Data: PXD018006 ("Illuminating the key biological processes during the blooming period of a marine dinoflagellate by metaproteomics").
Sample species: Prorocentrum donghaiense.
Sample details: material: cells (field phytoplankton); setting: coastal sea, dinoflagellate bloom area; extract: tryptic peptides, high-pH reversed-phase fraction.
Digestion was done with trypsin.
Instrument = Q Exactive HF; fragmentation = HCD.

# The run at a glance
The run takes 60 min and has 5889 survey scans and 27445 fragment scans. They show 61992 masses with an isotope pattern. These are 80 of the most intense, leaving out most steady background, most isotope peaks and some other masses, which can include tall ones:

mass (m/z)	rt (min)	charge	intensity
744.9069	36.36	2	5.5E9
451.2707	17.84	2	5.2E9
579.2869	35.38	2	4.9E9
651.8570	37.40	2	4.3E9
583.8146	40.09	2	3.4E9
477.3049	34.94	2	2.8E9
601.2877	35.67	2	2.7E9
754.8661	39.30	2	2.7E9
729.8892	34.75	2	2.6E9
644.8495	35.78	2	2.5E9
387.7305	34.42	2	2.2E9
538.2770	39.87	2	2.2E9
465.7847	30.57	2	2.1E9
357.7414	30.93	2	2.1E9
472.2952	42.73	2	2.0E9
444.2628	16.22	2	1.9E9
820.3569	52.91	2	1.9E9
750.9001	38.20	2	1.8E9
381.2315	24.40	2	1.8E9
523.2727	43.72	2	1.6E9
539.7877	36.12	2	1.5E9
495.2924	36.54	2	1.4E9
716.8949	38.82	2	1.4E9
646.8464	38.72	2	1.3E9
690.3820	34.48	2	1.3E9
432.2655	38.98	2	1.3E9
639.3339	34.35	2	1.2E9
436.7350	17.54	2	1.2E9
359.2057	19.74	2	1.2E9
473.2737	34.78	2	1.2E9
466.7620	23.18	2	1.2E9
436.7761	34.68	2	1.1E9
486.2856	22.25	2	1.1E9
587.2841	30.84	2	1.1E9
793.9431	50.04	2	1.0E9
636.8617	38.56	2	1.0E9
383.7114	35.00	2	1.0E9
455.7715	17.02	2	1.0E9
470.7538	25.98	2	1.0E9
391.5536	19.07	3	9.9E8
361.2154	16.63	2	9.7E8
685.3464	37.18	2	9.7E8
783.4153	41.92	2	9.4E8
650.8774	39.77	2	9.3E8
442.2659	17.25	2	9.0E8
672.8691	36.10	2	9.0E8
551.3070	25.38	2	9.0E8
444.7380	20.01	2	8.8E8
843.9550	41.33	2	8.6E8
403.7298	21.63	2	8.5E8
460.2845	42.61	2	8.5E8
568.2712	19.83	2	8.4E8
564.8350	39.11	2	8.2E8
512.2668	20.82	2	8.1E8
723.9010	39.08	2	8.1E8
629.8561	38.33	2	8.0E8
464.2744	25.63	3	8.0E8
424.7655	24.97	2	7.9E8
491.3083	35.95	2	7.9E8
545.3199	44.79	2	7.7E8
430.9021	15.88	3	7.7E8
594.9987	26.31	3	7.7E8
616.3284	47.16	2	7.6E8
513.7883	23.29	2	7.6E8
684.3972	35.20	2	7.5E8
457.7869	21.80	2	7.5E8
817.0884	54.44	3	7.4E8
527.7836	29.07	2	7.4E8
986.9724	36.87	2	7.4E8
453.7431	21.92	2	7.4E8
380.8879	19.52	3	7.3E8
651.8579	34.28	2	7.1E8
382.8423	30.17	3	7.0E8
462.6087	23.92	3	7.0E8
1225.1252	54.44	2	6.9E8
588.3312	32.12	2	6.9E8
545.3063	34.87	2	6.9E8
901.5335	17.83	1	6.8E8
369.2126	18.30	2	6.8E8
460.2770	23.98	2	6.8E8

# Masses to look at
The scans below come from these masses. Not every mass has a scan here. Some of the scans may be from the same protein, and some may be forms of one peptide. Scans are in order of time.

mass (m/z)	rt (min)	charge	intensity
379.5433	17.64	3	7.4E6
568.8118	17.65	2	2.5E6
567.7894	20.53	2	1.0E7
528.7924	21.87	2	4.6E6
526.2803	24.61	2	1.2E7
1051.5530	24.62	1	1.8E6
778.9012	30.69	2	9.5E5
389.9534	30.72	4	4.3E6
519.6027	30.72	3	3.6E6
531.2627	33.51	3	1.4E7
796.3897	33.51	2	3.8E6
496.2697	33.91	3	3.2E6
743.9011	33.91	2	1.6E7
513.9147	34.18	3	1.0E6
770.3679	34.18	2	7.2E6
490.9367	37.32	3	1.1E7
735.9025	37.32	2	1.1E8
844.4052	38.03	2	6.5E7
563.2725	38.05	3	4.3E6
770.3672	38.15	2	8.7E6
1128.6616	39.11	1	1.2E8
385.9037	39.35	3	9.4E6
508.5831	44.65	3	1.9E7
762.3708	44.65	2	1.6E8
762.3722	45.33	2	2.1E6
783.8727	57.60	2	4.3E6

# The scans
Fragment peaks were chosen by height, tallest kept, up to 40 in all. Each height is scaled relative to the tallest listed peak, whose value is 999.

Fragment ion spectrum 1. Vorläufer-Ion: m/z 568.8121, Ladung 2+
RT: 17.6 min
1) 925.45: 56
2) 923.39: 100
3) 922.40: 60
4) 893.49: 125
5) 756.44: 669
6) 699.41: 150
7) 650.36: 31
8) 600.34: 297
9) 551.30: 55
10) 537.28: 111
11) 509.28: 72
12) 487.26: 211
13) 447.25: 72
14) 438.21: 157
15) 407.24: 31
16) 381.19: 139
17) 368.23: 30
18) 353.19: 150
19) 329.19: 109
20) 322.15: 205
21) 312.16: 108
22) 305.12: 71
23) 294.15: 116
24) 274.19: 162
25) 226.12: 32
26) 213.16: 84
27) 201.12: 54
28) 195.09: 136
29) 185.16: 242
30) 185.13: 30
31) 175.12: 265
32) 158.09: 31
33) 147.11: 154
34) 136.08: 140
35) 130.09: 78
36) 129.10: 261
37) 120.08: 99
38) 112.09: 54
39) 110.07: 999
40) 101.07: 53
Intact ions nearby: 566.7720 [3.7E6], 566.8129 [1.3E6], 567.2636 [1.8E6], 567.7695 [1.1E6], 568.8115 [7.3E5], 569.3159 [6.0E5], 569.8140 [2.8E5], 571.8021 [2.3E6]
Annotation:
| m/z | ion |
|---|---|
| 110.07 | H immonium |
| 112.09 | R-NH3 immonium |
| 158.09 | y1-NH3 |
| 175.12 | y1 |
| 185.16 | internal VI-CO |
| 195.09 | internal HG |
| 213.16 | internal VI |
| 226.12 | b3-H2O |
| 294.15 | internal GVH |
| 312.16 | y3-NH3 |
| 329.19 | y3 |
| 353.19 | a4 |
| 381.19 | b4 |
| 407.24 | internal HGVI |
| 438.21 | b5 |
| 447.25 | y9++ |
| 487.26 | y5 |
| 509.28 | a6 |
| 537.28 | b6 |
| 600.34 | y6 |
| 650.36 | b7 |
| 699.41 | y7 |
| 756.44 | y8 |
| 893.49 | y9 |
Best match: SGVHGVIGTPGR
Probability correct: 0.99

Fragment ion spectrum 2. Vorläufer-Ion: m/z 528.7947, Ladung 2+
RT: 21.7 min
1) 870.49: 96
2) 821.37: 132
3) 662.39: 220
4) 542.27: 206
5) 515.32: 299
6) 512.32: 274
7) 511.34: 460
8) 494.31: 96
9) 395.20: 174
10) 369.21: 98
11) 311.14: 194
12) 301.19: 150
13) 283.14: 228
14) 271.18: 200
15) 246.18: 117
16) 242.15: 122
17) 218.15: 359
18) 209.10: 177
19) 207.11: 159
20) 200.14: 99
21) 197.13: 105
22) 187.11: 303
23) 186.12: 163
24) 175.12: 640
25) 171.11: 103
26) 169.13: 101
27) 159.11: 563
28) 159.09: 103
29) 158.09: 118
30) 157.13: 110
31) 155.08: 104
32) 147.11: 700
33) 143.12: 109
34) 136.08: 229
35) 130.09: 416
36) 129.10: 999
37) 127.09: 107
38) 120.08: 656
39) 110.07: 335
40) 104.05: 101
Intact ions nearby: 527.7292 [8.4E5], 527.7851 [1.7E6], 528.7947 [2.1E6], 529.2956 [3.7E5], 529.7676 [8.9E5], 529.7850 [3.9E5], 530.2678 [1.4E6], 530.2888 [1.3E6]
Annotation:
| m/z | ion |
|---|---|
| 110.07 | H immonium |
| 120.08 | F immonium |
| 129.10 | y1-H2O |
| 130.09 | y1-NH3 |
| 143.12 | internal VA-CO |
| 147.11 | y1 |
| 159.11 | a2 |
| 171.11 | internal VA |
| 187.11 | b2 |
| 209.10 | internal AH |
| 246.18 | y2 |
| 369.21 | internal PTAV |
| 395.20 | b4 |
| 515.32 | y5 |
| 542.27 | b5 |
| 662.39 | y6 |
| 870.49 | y8 |
Best match: SVAHFPTAVK
Probability correct: 0.99

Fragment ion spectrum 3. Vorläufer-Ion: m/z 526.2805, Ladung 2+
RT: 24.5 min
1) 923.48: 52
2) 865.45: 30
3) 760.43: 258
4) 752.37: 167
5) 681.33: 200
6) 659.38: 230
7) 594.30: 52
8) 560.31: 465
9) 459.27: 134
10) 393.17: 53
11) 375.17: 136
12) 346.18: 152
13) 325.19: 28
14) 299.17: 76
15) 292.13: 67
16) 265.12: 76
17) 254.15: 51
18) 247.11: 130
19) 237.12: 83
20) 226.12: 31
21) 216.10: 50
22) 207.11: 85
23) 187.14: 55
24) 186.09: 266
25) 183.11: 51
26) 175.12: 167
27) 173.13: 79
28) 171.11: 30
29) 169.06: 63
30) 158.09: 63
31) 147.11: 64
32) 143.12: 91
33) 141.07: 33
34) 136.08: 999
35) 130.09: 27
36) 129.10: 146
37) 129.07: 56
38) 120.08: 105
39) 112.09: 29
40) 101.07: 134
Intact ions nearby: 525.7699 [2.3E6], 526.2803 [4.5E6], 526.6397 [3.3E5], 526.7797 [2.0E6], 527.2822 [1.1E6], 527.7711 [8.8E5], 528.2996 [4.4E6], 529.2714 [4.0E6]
Annotation:
| m/z | ion |
|---|---|
| 101.07 | a2 |
| 112.09 | R-NH3 immonium |
| 129.07 | b2 |
| 136.08 | Y immonium |
| 143.12 | internal IG-CO |
| 158.09 | y1-NH3 |
| 171.11 | internal IG |
| 175.12 | y1 |
| 237.12 | internal YT-CO |
| 247.11 | internal YT-H2O |
| 265.12 | internal YT |
| 292.13 | b3 |
| 346.18 | y3 |
| 375.17 | b4-H2O |
| 393.17 | b4 |
| 459.27 | y4 |
| 560.31 | y5 |
| 659.38 | y6 |
| 760.43 | y7 |
| 923.48 | y8 |
Best match: GAYTVTIGNR
Probability correct: 0.99

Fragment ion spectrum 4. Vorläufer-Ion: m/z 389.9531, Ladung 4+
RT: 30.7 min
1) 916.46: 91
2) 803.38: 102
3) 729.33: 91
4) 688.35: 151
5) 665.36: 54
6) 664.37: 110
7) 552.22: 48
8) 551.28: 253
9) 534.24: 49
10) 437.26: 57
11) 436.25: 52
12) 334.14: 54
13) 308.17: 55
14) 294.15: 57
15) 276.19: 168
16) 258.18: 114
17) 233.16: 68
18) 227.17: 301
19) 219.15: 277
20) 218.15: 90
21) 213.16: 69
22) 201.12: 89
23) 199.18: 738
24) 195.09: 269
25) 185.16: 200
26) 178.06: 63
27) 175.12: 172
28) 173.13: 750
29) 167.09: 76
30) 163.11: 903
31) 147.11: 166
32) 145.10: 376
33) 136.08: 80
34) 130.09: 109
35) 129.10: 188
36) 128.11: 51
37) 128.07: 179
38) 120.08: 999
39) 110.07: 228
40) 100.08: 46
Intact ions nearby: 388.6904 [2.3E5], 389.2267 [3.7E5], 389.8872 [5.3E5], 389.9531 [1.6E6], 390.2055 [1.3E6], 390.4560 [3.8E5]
Annotation:
| m/z | ion |
|---|---|
| 110.07 | H immonium |
| 120.08 | F immonium |
| 136.08 | Y immonium |
| 173.13 | a2 |
| 175.12 | y1 |
| 201.12 | b2 |
| 294.15 | internal VGH |
| 308.17 | internal GHL |
| 688.35 | y5 |
| 803.38 | y6 |
| 916.46 | y7 |
Best match: SLFVGHLDHNYVR
Probability correct: 0.99

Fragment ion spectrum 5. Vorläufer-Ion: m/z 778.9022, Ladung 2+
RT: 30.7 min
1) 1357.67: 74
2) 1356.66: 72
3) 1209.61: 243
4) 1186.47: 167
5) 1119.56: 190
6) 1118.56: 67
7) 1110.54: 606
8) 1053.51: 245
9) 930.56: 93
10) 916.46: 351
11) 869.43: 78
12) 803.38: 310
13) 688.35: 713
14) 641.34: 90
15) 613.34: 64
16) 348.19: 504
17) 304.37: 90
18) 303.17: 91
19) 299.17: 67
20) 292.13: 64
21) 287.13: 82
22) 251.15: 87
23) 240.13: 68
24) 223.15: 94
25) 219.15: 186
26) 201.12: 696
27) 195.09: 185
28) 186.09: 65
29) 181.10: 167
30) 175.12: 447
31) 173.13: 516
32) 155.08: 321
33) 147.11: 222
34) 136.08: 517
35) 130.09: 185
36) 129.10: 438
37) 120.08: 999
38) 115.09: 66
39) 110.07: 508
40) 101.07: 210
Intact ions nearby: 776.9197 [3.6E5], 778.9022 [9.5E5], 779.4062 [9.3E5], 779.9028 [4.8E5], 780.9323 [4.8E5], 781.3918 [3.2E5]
The same neutral mass as scan 4, in a different charge state and at about the same time. Shared peaks include that scan's b2, y1, y5, y6 and y7.
Annotation:
| m/z | ion |
|---|---|
| 110.07 | H immonium |
| 120.08 | F immonium |
| 136.08 | Y immonium |
| 173.13 | a2 |
| 175.12 | y1 |
| 195.09 | internal GH |
| 201.12 | b2 |
| 223.15 | internal HL-CO |
| 251.15 | internal HL |
| 348.19 | b3 |
| 613.34 | a6 |
| 641.34 | b6 |
| 688.35 | y5 |
| 803.38 | y6 |
| 916.46 | y7 |
| 1053.51 | y8 |
| 1110.54 | y9 |
| 1209.61 | y10 |
| 1356.66 | y11 |
| 1357.67 | y11 isotope |
Best match: SLFVGHLDHNYVR
Probability correct: 0.99

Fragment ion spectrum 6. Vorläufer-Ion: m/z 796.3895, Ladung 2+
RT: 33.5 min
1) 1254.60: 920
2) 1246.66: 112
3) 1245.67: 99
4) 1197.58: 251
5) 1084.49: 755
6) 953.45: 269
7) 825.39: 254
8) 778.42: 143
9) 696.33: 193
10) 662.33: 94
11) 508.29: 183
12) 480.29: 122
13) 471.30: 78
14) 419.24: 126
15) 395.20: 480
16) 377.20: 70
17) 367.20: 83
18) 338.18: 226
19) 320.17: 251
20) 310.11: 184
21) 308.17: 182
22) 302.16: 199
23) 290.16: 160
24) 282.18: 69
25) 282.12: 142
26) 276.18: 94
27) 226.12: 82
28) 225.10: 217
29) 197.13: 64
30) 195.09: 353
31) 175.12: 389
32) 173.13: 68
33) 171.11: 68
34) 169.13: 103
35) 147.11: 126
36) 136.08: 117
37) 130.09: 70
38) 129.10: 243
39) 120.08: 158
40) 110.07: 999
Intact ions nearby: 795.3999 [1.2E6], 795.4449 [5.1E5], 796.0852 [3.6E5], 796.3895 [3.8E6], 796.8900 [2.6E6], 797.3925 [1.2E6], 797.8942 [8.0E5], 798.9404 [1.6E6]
Annotation:
| m/z | ion |
|---|---|
| 110.07 | H immonium |
| 136.08 | Y immonium |
| 171.11 | internal GI |
| 173.13 | a2 |
| 175.12 | y1 |
| 195.09 | internal HG |
| 225.10 | internal SH |
| 282.12 | internal SHG |
| 308.17 | internal HGI |
| 320.17 | b6++ |
| 338.18 | b3 |
| 395.20 | b4 |
| 419.24 | y3 |
| 480.29 | a5 |
| 508.29 | b5 |
| 662.33 | y5 |
| 696.33 | y11++ |
| 825.39 | y6 |
| 953.45 | y7 |
| 1084.49 | y8 |
| 1197.58 | y9 |
| 1254.60 | y10 |
Best match: LSHGIMQYNEMLR
Probability correct: 0.99

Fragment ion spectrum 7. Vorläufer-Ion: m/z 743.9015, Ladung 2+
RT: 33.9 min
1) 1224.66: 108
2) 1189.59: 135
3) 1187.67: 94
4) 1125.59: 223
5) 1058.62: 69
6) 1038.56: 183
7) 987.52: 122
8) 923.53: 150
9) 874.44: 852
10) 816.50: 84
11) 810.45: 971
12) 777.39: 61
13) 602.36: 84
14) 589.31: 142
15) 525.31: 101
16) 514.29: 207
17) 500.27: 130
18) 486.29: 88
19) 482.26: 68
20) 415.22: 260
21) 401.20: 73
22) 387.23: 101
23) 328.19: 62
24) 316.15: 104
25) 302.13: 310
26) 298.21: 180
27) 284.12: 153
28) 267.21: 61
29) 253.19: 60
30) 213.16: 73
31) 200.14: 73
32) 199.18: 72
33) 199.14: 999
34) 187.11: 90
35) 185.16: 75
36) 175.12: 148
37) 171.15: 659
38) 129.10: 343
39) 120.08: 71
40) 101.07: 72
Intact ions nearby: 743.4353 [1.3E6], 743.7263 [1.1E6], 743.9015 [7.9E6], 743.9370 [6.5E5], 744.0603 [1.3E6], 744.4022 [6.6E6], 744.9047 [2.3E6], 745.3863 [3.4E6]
Annotation:
| m/z | ion |
|---|---|
| 171.15 | a2 |
| 175.12 | y1 |
| 187.11 | internal VS |
| 199.14 | b2 |
| 284.12 | internal VSD-H2O |
| 298.21 | b3 |
| 302.13 | internal VSD |
| 316.15 | internal SDL |
| 401.20 | internal VVSD |
| 415.22 | internal VSDL |
| 482.26 | b5-H2O |
| 500.27 | b5 |
| 525.31 | y5-CH4SO |
| 589.31 | y5 |
| 777.39 | y7 |
| 810.45 | y8-CH4SO |
| 874.44 | y8 |
| 923.53 | y9-CH4SO |
| 987.52 | y9 |
| 1125.59 | y11-CH4SO |
| 1189.59 | y11 |
| 1224.66 | y12-CH4SO |
Best match: VVVSDLPSTPLGM[Oxidation]R
Probability correct: 0.99

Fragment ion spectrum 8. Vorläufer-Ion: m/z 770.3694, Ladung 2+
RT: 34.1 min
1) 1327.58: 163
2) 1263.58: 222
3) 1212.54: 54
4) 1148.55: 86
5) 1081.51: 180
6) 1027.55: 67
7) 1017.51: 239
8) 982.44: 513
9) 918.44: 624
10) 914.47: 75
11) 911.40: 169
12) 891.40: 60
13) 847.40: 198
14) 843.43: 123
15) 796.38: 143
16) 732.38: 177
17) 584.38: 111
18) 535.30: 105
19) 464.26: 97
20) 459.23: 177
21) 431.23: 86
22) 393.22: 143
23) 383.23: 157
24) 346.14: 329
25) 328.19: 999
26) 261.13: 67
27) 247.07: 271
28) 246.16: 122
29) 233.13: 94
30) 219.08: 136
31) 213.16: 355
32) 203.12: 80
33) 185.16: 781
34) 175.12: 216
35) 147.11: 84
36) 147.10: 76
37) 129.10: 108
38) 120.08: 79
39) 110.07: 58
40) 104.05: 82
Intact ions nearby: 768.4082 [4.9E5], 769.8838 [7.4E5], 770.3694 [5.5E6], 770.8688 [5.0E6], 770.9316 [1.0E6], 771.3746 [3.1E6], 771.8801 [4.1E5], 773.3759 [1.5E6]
Annotation:
| m/z | ion |
|---|---|
| 104.05 | M immonium |
| 120.08 | F immonium |
| 175.12 | y1 |
| 185.16 | a2 |
| 213.16 | b2 |
| 219.08 | internal M[Oxidation]A |
| 246.16 | y2 |
| 247.07 | internal DM |
| 328.19 | b3 |
| 346.14 | internal VDM |
| 393.22 | y3 |
| 431.23 | a4 |
| 459.23 | b4 |
| 464.26 | y4 |
| 535.30 | y5 |
| 732.38 | y7-CH4SO |
| 796.38 | y7 |
| 847.40 | y8-CH4SO |
| 911.40 | y8 |
| 918.44 | y9-CH4SO |
| 982.44 | y9 |
| 1017.51 | y10-CH4SO |
| 1081.51 | y10 |
| 1148.55 | y11-CH4SO |
| 1212.54 | y11 |
| 1263.58 | y12-CH4SO |
| 1327.58 | y12 |
Best match: LVDMVADNM[Oxidation]AAFAR
Probability correct: 0.99

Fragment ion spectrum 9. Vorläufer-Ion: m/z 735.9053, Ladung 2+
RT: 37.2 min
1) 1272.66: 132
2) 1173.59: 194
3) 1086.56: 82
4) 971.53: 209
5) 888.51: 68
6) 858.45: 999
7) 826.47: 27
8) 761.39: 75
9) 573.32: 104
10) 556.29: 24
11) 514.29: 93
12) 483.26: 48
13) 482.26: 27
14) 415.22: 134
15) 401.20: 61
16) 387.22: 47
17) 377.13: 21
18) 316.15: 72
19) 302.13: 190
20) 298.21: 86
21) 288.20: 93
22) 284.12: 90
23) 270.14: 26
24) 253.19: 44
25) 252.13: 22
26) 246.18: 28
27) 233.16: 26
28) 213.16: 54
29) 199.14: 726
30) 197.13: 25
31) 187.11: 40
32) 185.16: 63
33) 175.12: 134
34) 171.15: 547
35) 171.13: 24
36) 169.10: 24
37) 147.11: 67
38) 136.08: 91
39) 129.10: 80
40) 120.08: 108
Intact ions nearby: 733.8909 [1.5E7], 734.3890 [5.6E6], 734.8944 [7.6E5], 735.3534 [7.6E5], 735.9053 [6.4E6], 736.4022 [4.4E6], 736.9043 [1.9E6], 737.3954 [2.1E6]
Compared with scan 7, the neutral mass is about 15.99 Da lighter. The peaks in common include that scan's b2, b3 and y1. Moved by the same mass: scan 7's y5 to 573.32, y7 to 761.39, y8 to 858.45, y9 to 971.53, y11 to 1173.59.
Annotation:
| m/z | ion |
|---|---|
| 169.10 | internal VS-H2O |
| 171.15 | a2 |
| 175.12 | y1 |
| 187.11 | internal VS |
| 199.14 | b2 |
| 284.12 | internal VSD-H2O |
| 298.21 | b3 |
| 302.13 | internal VSD |
| 316.15 | internal SDL |
| 401.20 | internal VVSD |
| 415.22 | internal VSDL |
| 482.26 | b5-H2O |
| 556.29 | y5-NH3 |
| 573.32 | y5 |
| 761.39 | y7 |
| 858.45 | y8 |
| 971.53 | y9 |
| 1086.56 | y10 |
| 1173.59 | y11 |
| 1272.66 | y12 |
Best match: VVVSDLPSTPLGMR
Probability correct: 0.99

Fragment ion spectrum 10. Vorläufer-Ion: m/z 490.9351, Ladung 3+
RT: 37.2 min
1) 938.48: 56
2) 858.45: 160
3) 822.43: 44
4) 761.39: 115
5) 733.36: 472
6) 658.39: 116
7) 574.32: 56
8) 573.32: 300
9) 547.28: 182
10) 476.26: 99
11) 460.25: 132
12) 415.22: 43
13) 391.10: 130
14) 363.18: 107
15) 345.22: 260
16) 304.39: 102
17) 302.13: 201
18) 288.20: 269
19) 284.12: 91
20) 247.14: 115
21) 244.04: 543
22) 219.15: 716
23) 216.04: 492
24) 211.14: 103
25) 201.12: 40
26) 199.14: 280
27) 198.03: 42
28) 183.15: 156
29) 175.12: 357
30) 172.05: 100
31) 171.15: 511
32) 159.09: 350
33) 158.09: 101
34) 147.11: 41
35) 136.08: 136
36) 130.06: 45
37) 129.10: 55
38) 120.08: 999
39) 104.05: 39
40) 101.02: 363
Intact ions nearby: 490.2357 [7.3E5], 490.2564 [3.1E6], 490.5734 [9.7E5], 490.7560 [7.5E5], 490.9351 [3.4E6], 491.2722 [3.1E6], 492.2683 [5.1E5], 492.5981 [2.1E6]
The same neutral mass as scan 9, at another charge and at about the same time. The peaks in common include that scan's b2, y1, y5, y7 and y8.
Annotation:
| m/z | ion |
|---|---|
| 104.05 | M immonium |
| 158.09 | y1-NH3 |
| 171.15 | a2 |
| 175.12 | y1 |
| 199.14 | b2 |
| 284.12 | internal VSD-H2O |
| 302.13 | internal VSD |
| 363.18 | y3 |
| 415.22 | internal VSDL |
| 476.26 | y4 |
| 573.32 | y5 |
| 761.39 | y7 |
| 858.45 | y8 |
Best match: VVVSDLPSTPLGMR
Probability correct: 0.90

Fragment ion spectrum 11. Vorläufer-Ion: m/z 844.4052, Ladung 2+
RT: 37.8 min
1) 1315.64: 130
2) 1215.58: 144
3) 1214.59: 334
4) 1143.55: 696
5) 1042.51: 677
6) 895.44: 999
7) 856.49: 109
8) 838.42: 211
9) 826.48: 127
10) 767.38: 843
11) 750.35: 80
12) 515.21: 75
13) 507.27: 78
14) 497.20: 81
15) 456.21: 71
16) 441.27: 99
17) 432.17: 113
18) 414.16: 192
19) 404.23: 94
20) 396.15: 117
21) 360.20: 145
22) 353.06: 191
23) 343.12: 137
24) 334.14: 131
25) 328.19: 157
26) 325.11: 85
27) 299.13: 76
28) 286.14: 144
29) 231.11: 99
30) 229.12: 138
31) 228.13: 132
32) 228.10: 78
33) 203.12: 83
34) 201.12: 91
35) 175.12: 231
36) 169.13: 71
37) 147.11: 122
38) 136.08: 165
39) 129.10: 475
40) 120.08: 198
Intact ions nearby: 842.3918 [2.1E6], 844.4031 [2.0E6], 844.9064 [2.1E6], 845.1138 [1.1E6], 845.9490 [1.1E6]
Annotation:
| m/z | ion |
|---|---|
| 120.08 | F immonium |
| 136.08 | Y immonium |
| 175.12 | y1 |
| 201.12 | a2 |
| 229.12 | b2 |
| 286.14 | b3 |
| 360.20 | y3 |
| 456.21 | b5-H2O |
| 507.27 | y4 |
| 750.35 | y6-NH3 |
| 767.38 | y6 |
| 838.42 | y7 |
| 895.44 | y8 |
| 1042.51 | y9 |
| 1143.55 | y10 |
| 1214.59 | y11 |
| 1315.64 | y12 |
Best match: IDGSTATFGAPYFGQR
Probability correct: 0.99

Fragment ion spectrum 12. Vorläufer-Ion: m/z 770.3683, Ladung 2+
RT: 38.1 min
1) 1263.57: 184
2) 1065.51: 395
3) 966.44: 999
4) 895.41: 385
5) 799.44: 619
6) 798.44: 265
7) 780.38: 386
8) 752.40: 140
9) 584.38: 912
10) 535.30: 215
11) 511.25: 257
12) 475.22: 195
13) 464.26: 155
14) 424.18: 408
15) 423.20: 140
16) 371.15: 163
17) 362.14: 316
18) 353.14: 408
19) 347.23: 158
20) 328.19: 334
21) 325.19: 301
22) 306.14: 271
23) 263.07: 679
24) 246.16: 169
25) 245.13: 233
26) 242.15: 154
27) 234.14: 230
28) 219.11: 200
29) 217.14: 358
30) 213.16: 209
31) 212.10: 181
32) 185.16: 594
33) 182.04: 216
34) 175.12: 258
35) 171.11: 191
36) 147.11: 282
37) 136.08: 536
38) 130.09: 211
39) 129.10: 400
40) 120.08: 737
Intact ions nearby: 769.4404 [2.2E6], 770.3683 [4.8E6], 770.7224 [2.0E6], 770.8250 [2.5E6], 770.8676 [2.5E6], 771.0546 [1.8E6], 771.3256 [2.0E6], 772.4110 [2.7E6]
Same precursor as scan 8, but 4 min later. A modification may sit on another residue here, which would move the fragments between the two sites. Recurring here: scan 8's b2, b3, y1, y2, y4 and y5.
Annotation:
| m/z | ion |
|---|---|
| 120.08 | F immonium |
| 175.12 | y1 |
| 185.16 | a2 |
| 213.16 | b2 |
| 246.16 | y2 |
| 328.19 | b3 |
| 362.14 | internal VDM[Oxidation] |
| 464.26 | y4 |
| 475.22 | b4 |
| 535.30 | y5 |
| 780.38 | y7 |
| 895.41 | y8 |
| 966.44 | y9 |
| 1065.51 | y10 |
| 1263.57 | y12-CH4SO |
Best match: LVDM[Oxidation]VADNMAAFAR
Probability correct: 0.99

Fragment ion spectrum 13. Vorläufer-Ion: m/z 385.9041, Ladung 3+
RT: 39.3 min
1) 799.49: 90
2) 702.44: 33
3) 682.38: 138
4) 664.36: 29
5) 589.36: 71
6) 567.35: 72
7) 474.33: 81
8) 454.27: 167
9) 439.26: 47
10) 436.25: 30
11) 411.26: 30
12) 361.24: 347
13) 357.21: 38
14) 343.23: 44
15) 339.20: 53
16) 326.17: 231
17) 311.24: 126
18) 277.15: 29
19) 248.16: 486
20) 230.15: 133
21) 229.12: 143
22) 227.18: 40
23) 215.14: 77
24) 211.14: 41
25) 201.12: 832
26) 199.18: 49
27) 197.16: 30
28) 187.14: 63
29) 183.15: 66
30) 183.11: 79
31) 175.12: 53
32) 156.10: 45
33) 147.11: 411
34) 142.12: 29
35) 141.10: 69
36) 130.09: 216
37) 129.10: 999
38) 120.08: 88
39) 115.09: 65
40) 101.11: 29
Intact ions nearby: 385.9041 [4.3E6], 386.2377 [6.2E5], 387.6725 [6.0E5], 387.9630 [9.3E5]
Annotation: -
Best match: none found

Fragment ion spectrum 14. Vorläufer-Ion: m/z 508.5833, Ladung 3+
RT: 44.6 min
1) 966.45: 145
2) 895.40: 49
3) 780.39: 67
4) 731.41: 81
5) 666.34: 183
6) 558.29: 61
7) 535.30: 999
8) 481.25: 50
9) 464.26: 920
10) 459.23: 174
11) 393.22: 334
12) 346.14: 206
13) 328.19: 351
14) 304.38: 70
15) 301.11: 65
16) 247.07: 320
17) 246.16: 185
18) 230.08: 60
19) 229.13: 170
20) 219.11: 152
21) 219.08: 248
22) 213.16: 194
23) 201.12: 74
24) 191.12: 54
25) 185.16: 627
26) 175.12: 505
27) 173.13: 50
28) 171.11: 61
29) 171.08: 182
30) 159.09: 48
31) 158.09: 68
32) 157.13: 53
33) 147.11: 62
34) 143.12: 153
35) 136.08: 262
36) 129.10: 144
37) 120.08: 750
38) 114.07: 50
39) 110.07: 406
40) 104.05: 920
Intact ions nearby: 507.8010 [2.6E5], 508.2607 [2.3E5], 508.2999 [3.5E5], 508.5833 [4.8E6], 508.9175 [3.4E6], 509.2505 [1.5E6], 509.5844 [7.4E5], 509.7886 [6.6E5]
Against scan 12, the neutral mass is about 15.99 Da lighter. The peaks in common include scan 12's b3, y1, y2, y4, y5, y7, y8 and y9. Shifted by that mass: scan 12's b4 to 459.23.
Annotation:
| m/z | ion |
|---|---|
| 104.05 | M immonium |
| 120.08 | F immonium |
| 143.12 | internal VA-CO |
| 158.09 | y1-NH3 |
| 171.11 | internal VA |
| 175.12 | y1 |
| 185.16 | a2 |
| 191.12 | internal AF-CO |
| 213.16 | b2 |
| 219.08 | internal DM-CO |
| 219.11 | internal AF |
| 229.13 | y2-NH3 |
| 230.08 | internal DN |
| 246.16 | y2 |
| 247.07 | internal DM |
| 301.11 | internal ADN |
| 328.19 | b3 |
| 346.14 | internal VDM |
| 393.22 | y3 |
| 459.23 | b4 |
| 464.26 | y4 |
| 535.30 | y5 |
| 666.34 | y6 |
| 780.39 | y7 |
| 895.40 | y8 |
| 966.45 | y9 |
Best match: LVDMVADNMAAFAR
Probability correct: 0.99

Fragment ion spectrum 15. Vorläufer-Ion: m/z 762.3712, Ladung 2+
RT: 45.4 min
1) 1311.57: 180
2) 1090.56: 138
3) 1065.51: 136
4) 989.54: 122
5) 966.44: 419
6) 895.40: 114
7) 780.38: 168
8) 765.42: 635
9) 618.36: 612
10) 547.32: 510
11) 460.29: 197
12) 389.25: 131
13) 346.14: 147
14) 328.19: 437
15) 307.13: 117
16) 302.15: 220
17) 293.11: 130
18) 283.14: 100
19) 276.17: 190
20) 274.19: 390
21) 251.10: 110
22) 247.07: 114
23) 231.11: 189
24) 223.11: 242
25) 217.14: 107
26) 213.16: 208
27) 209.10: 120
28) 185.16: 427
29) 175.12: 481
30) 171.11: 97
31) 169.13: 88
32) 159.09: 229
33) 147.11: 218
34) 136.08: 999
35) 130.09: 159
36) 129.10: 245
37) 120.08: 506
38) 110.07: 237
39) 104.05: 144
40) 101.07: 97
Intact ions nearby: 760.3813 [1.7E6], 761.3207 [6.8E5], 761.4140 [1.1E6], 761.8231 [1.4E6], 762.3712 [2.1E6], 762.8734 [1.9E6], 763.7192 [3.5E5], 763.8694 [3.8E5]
The same neutral mass as scan 14, in a different charge state. The peaks in common include that scan's b2, b3, y1, y7, y8 and y9.
Annotation:
| m/z | ion |
|---|---|
| 104.05 | M immonium |
| 120.08 | F immonium |
| 175.12 | y1 |
| 185.16 | a2 |
| 213.16 | b2 |
| 328.19 | b3 |
| 346.14 | internal VDM |
| 780.38 | y7 |
| 895.40 | y8 |
| 966.44 | y9 |
| 1065.51 | y10 |
| 1311.57 | y12 |
Best match: LVDMVADNMAAFAR
Probability correct: 0.99

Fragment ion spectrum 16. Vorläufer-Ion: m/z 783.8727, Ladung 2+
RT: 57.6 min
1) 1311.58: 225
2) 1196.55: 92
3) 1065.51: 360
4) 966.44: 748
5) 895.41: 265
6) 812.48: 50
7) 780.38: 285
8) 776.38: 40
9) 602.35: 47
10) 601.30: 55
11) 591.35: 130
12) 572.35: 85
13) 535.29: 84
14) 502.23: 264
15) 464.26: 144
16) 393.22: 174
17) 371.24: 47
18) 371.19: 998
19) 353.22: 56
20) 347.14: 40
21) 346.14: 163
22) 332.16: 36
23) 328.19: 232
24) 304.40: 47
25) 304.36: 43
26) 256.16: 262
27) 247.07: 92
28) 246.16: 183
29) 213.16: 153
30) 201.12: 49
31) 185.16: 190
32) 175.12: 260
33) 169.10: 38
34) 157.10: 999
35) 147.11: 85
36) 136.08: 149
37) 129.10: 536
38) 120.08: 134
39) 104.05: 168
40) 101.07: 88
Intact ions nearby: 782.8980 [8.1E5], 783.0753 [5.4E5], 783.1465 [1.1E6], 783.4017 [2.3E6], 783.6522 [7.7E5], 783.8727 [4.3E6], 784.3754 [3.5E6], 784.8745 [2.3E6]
Relative to scan 14, the neutral mass is about 43.00 Da heavier. The peaks in common include that scan's y1, y2, y3, y4, y5, y7, y8 and y9. Shifted by that mass: scan 14's b2 to 256.16, b3 to 371.19, b4 to 502.23.
Annotation:
| m/z | ion |
|---|---|
| 104.05 | M immonium |
| 120.08 | F immonium |
| 129.10 | a1 |
| 157.10 | b1 |
| 175.12 | y1 |
| 246.16 | y2 |
| 247.07 | internal DM |
| 256.16 | b2 |
| 346.14 | internal VDM |
| 371.19 | b3 |
| 393.22 | y3 |
| 464.26 | y4 |
| 502.23 | b4 |
| 535.29 | y5 |
| 601.30 | b5 |
| 780.38 | y7 |
| 895.41 | y8 |
| 966.44 | y9 |
| 1065.51 | y10 |
| 1196.55 | y11 |
| 1311.58 | y12 |
Best match: [Carbamyl]-LVDMVADNMAAFAR
Probability correct: 0.90

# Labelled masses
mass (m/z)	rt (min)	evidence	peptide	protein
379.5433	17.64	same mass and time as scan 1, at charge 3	SGVHGVIGTPGR	RNA helicase (A0ABN9UBX8)
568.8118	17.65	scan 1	SGVHGVIGTPGR	RNA helicase (A0ABN9UBX8)
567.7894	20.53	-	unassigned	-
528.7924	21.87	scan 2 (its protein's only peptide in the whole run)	SVAHFPTAVK	Ketopantoate reductase N-terminal domain-containing protein (A0ABN9S7W1) (rests on one peptide)
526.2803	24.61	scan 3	GAYTVTIGNR	RNA helicase (A0ABN9UBX8)
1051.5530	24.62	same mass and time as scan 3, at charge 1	GAYTVTIGNR	RNA helicase (A0ABN9UBX8)
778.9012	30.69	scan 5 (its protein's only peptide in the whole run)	SLFVGHLDHNYVR	OBG-type G domain-containing protein (A0ABN9T0D8) (rests on one peptide)
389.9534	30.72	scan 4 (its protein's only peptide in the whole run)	SLFVGHLDHNYVR	OBG-type G domain-containing protein (A0ABN9T0D8) (rests on one peptide)
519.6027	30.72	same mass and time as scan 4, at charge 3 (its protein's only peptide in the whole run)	SLFVGHLDHNYVR	OBG-type G domain-containing protein (A0ABN9T0D8) (rests on one peptide)
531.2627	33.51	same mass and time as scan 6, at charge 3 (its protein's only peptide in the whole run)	LSHGIMQYNEMLR	GS catalytic domain-containing protein (A0ABN9TFA4) (rests on one peptide)
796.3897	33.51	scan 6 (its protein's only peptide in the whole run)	LSHGIMQYNEMLR	GS catalytic domain-containing protein (A0ABN9TFA4) (rests on one peptide)
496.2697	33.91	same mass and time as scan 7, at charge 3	VVVSDLPSTPLGM[Oxidation]R	Phosphoglycerate dehydrogenase (A0ABN9VZZ8)
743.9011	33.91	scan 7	VVVSDLPSTPLGM[Oxidation]R	Phosphoglycerate dehydrogenase (A0ABN9VZZ8)
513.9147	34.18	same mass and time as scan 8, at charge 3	LVDMVADNM[Oxidation]AAFAR	Phosphoglycerate dehydrogenase (A0ABN9VZZ8)
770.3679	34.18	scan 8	LVDMVADNM[Oxidation]AAFAR	Phosphoglycerate dehydrogenase (A0ABN9VZZ8)
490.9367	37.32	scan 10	VVVSDLPSTPLGMR	Phosphoglycerate dehydrogenase (A0ABN9VZZ8)
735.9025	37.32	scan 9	VVVSDLPSTPLGMR	Phosphoglycerate dehydrogenase (A0ABN9VZZ8)
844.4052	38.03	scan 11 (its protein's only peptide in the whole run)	IDGSTATFGAPYFGQR	PA domain-containing protein (A0ABN9U517) (rests on one peptide)
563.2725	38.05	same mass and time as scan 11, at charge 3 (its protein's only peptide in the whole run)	IDGSTATFGAPYFGQR	PA domain-containing protein (A0ABN9U517) (rests on one peptide)
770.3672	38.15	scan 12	LVDM[Oxidation]VADNMAAFAR	Phosphoglycerate dehydrogenase (A0ABN9VZZ8)
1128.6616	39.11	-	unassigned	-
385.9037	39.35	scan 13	unassigned	-
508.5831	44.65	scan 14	LVDMVADNMAAFAR	Phosphoglycerate dehydrogenase (A0ABN9VZZ8)
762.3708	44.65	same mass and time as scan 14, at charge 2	LVDMVADNMAAFAR	Phosphoglycerate dehydrogenase (A0ABN9VZZ8)
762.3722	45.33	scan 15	LVDMVADNMAAFAR	Phosphoglycerate dehydrogenase (A0ABN9VZZ8)
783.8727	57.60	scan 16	[Carbamyl]-LVDMVADNMAAFAR	Phosphoglycerate dehydrogenase (A0ABN9VZZ8)

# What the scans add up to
- Scans 1 and 3: 2 peptides of RNA helicase (PCOR1329_LOCUS47177, A0ABN9UBX8, Prorocentrum cordatum). These scans cover residues 250-261 and 330-339 of its 708 residues.
- Scans 7, 8, 9, 10, 12, 14, 15 and 16: 2 peptides of Phosphoglycerate dehydrogenase (PCOR1329_LOCUS62763, A0ABN9VZZ8, Prorocentrum cordatum). These scans cover residues 194-207 and 328-341 of its 710 residues.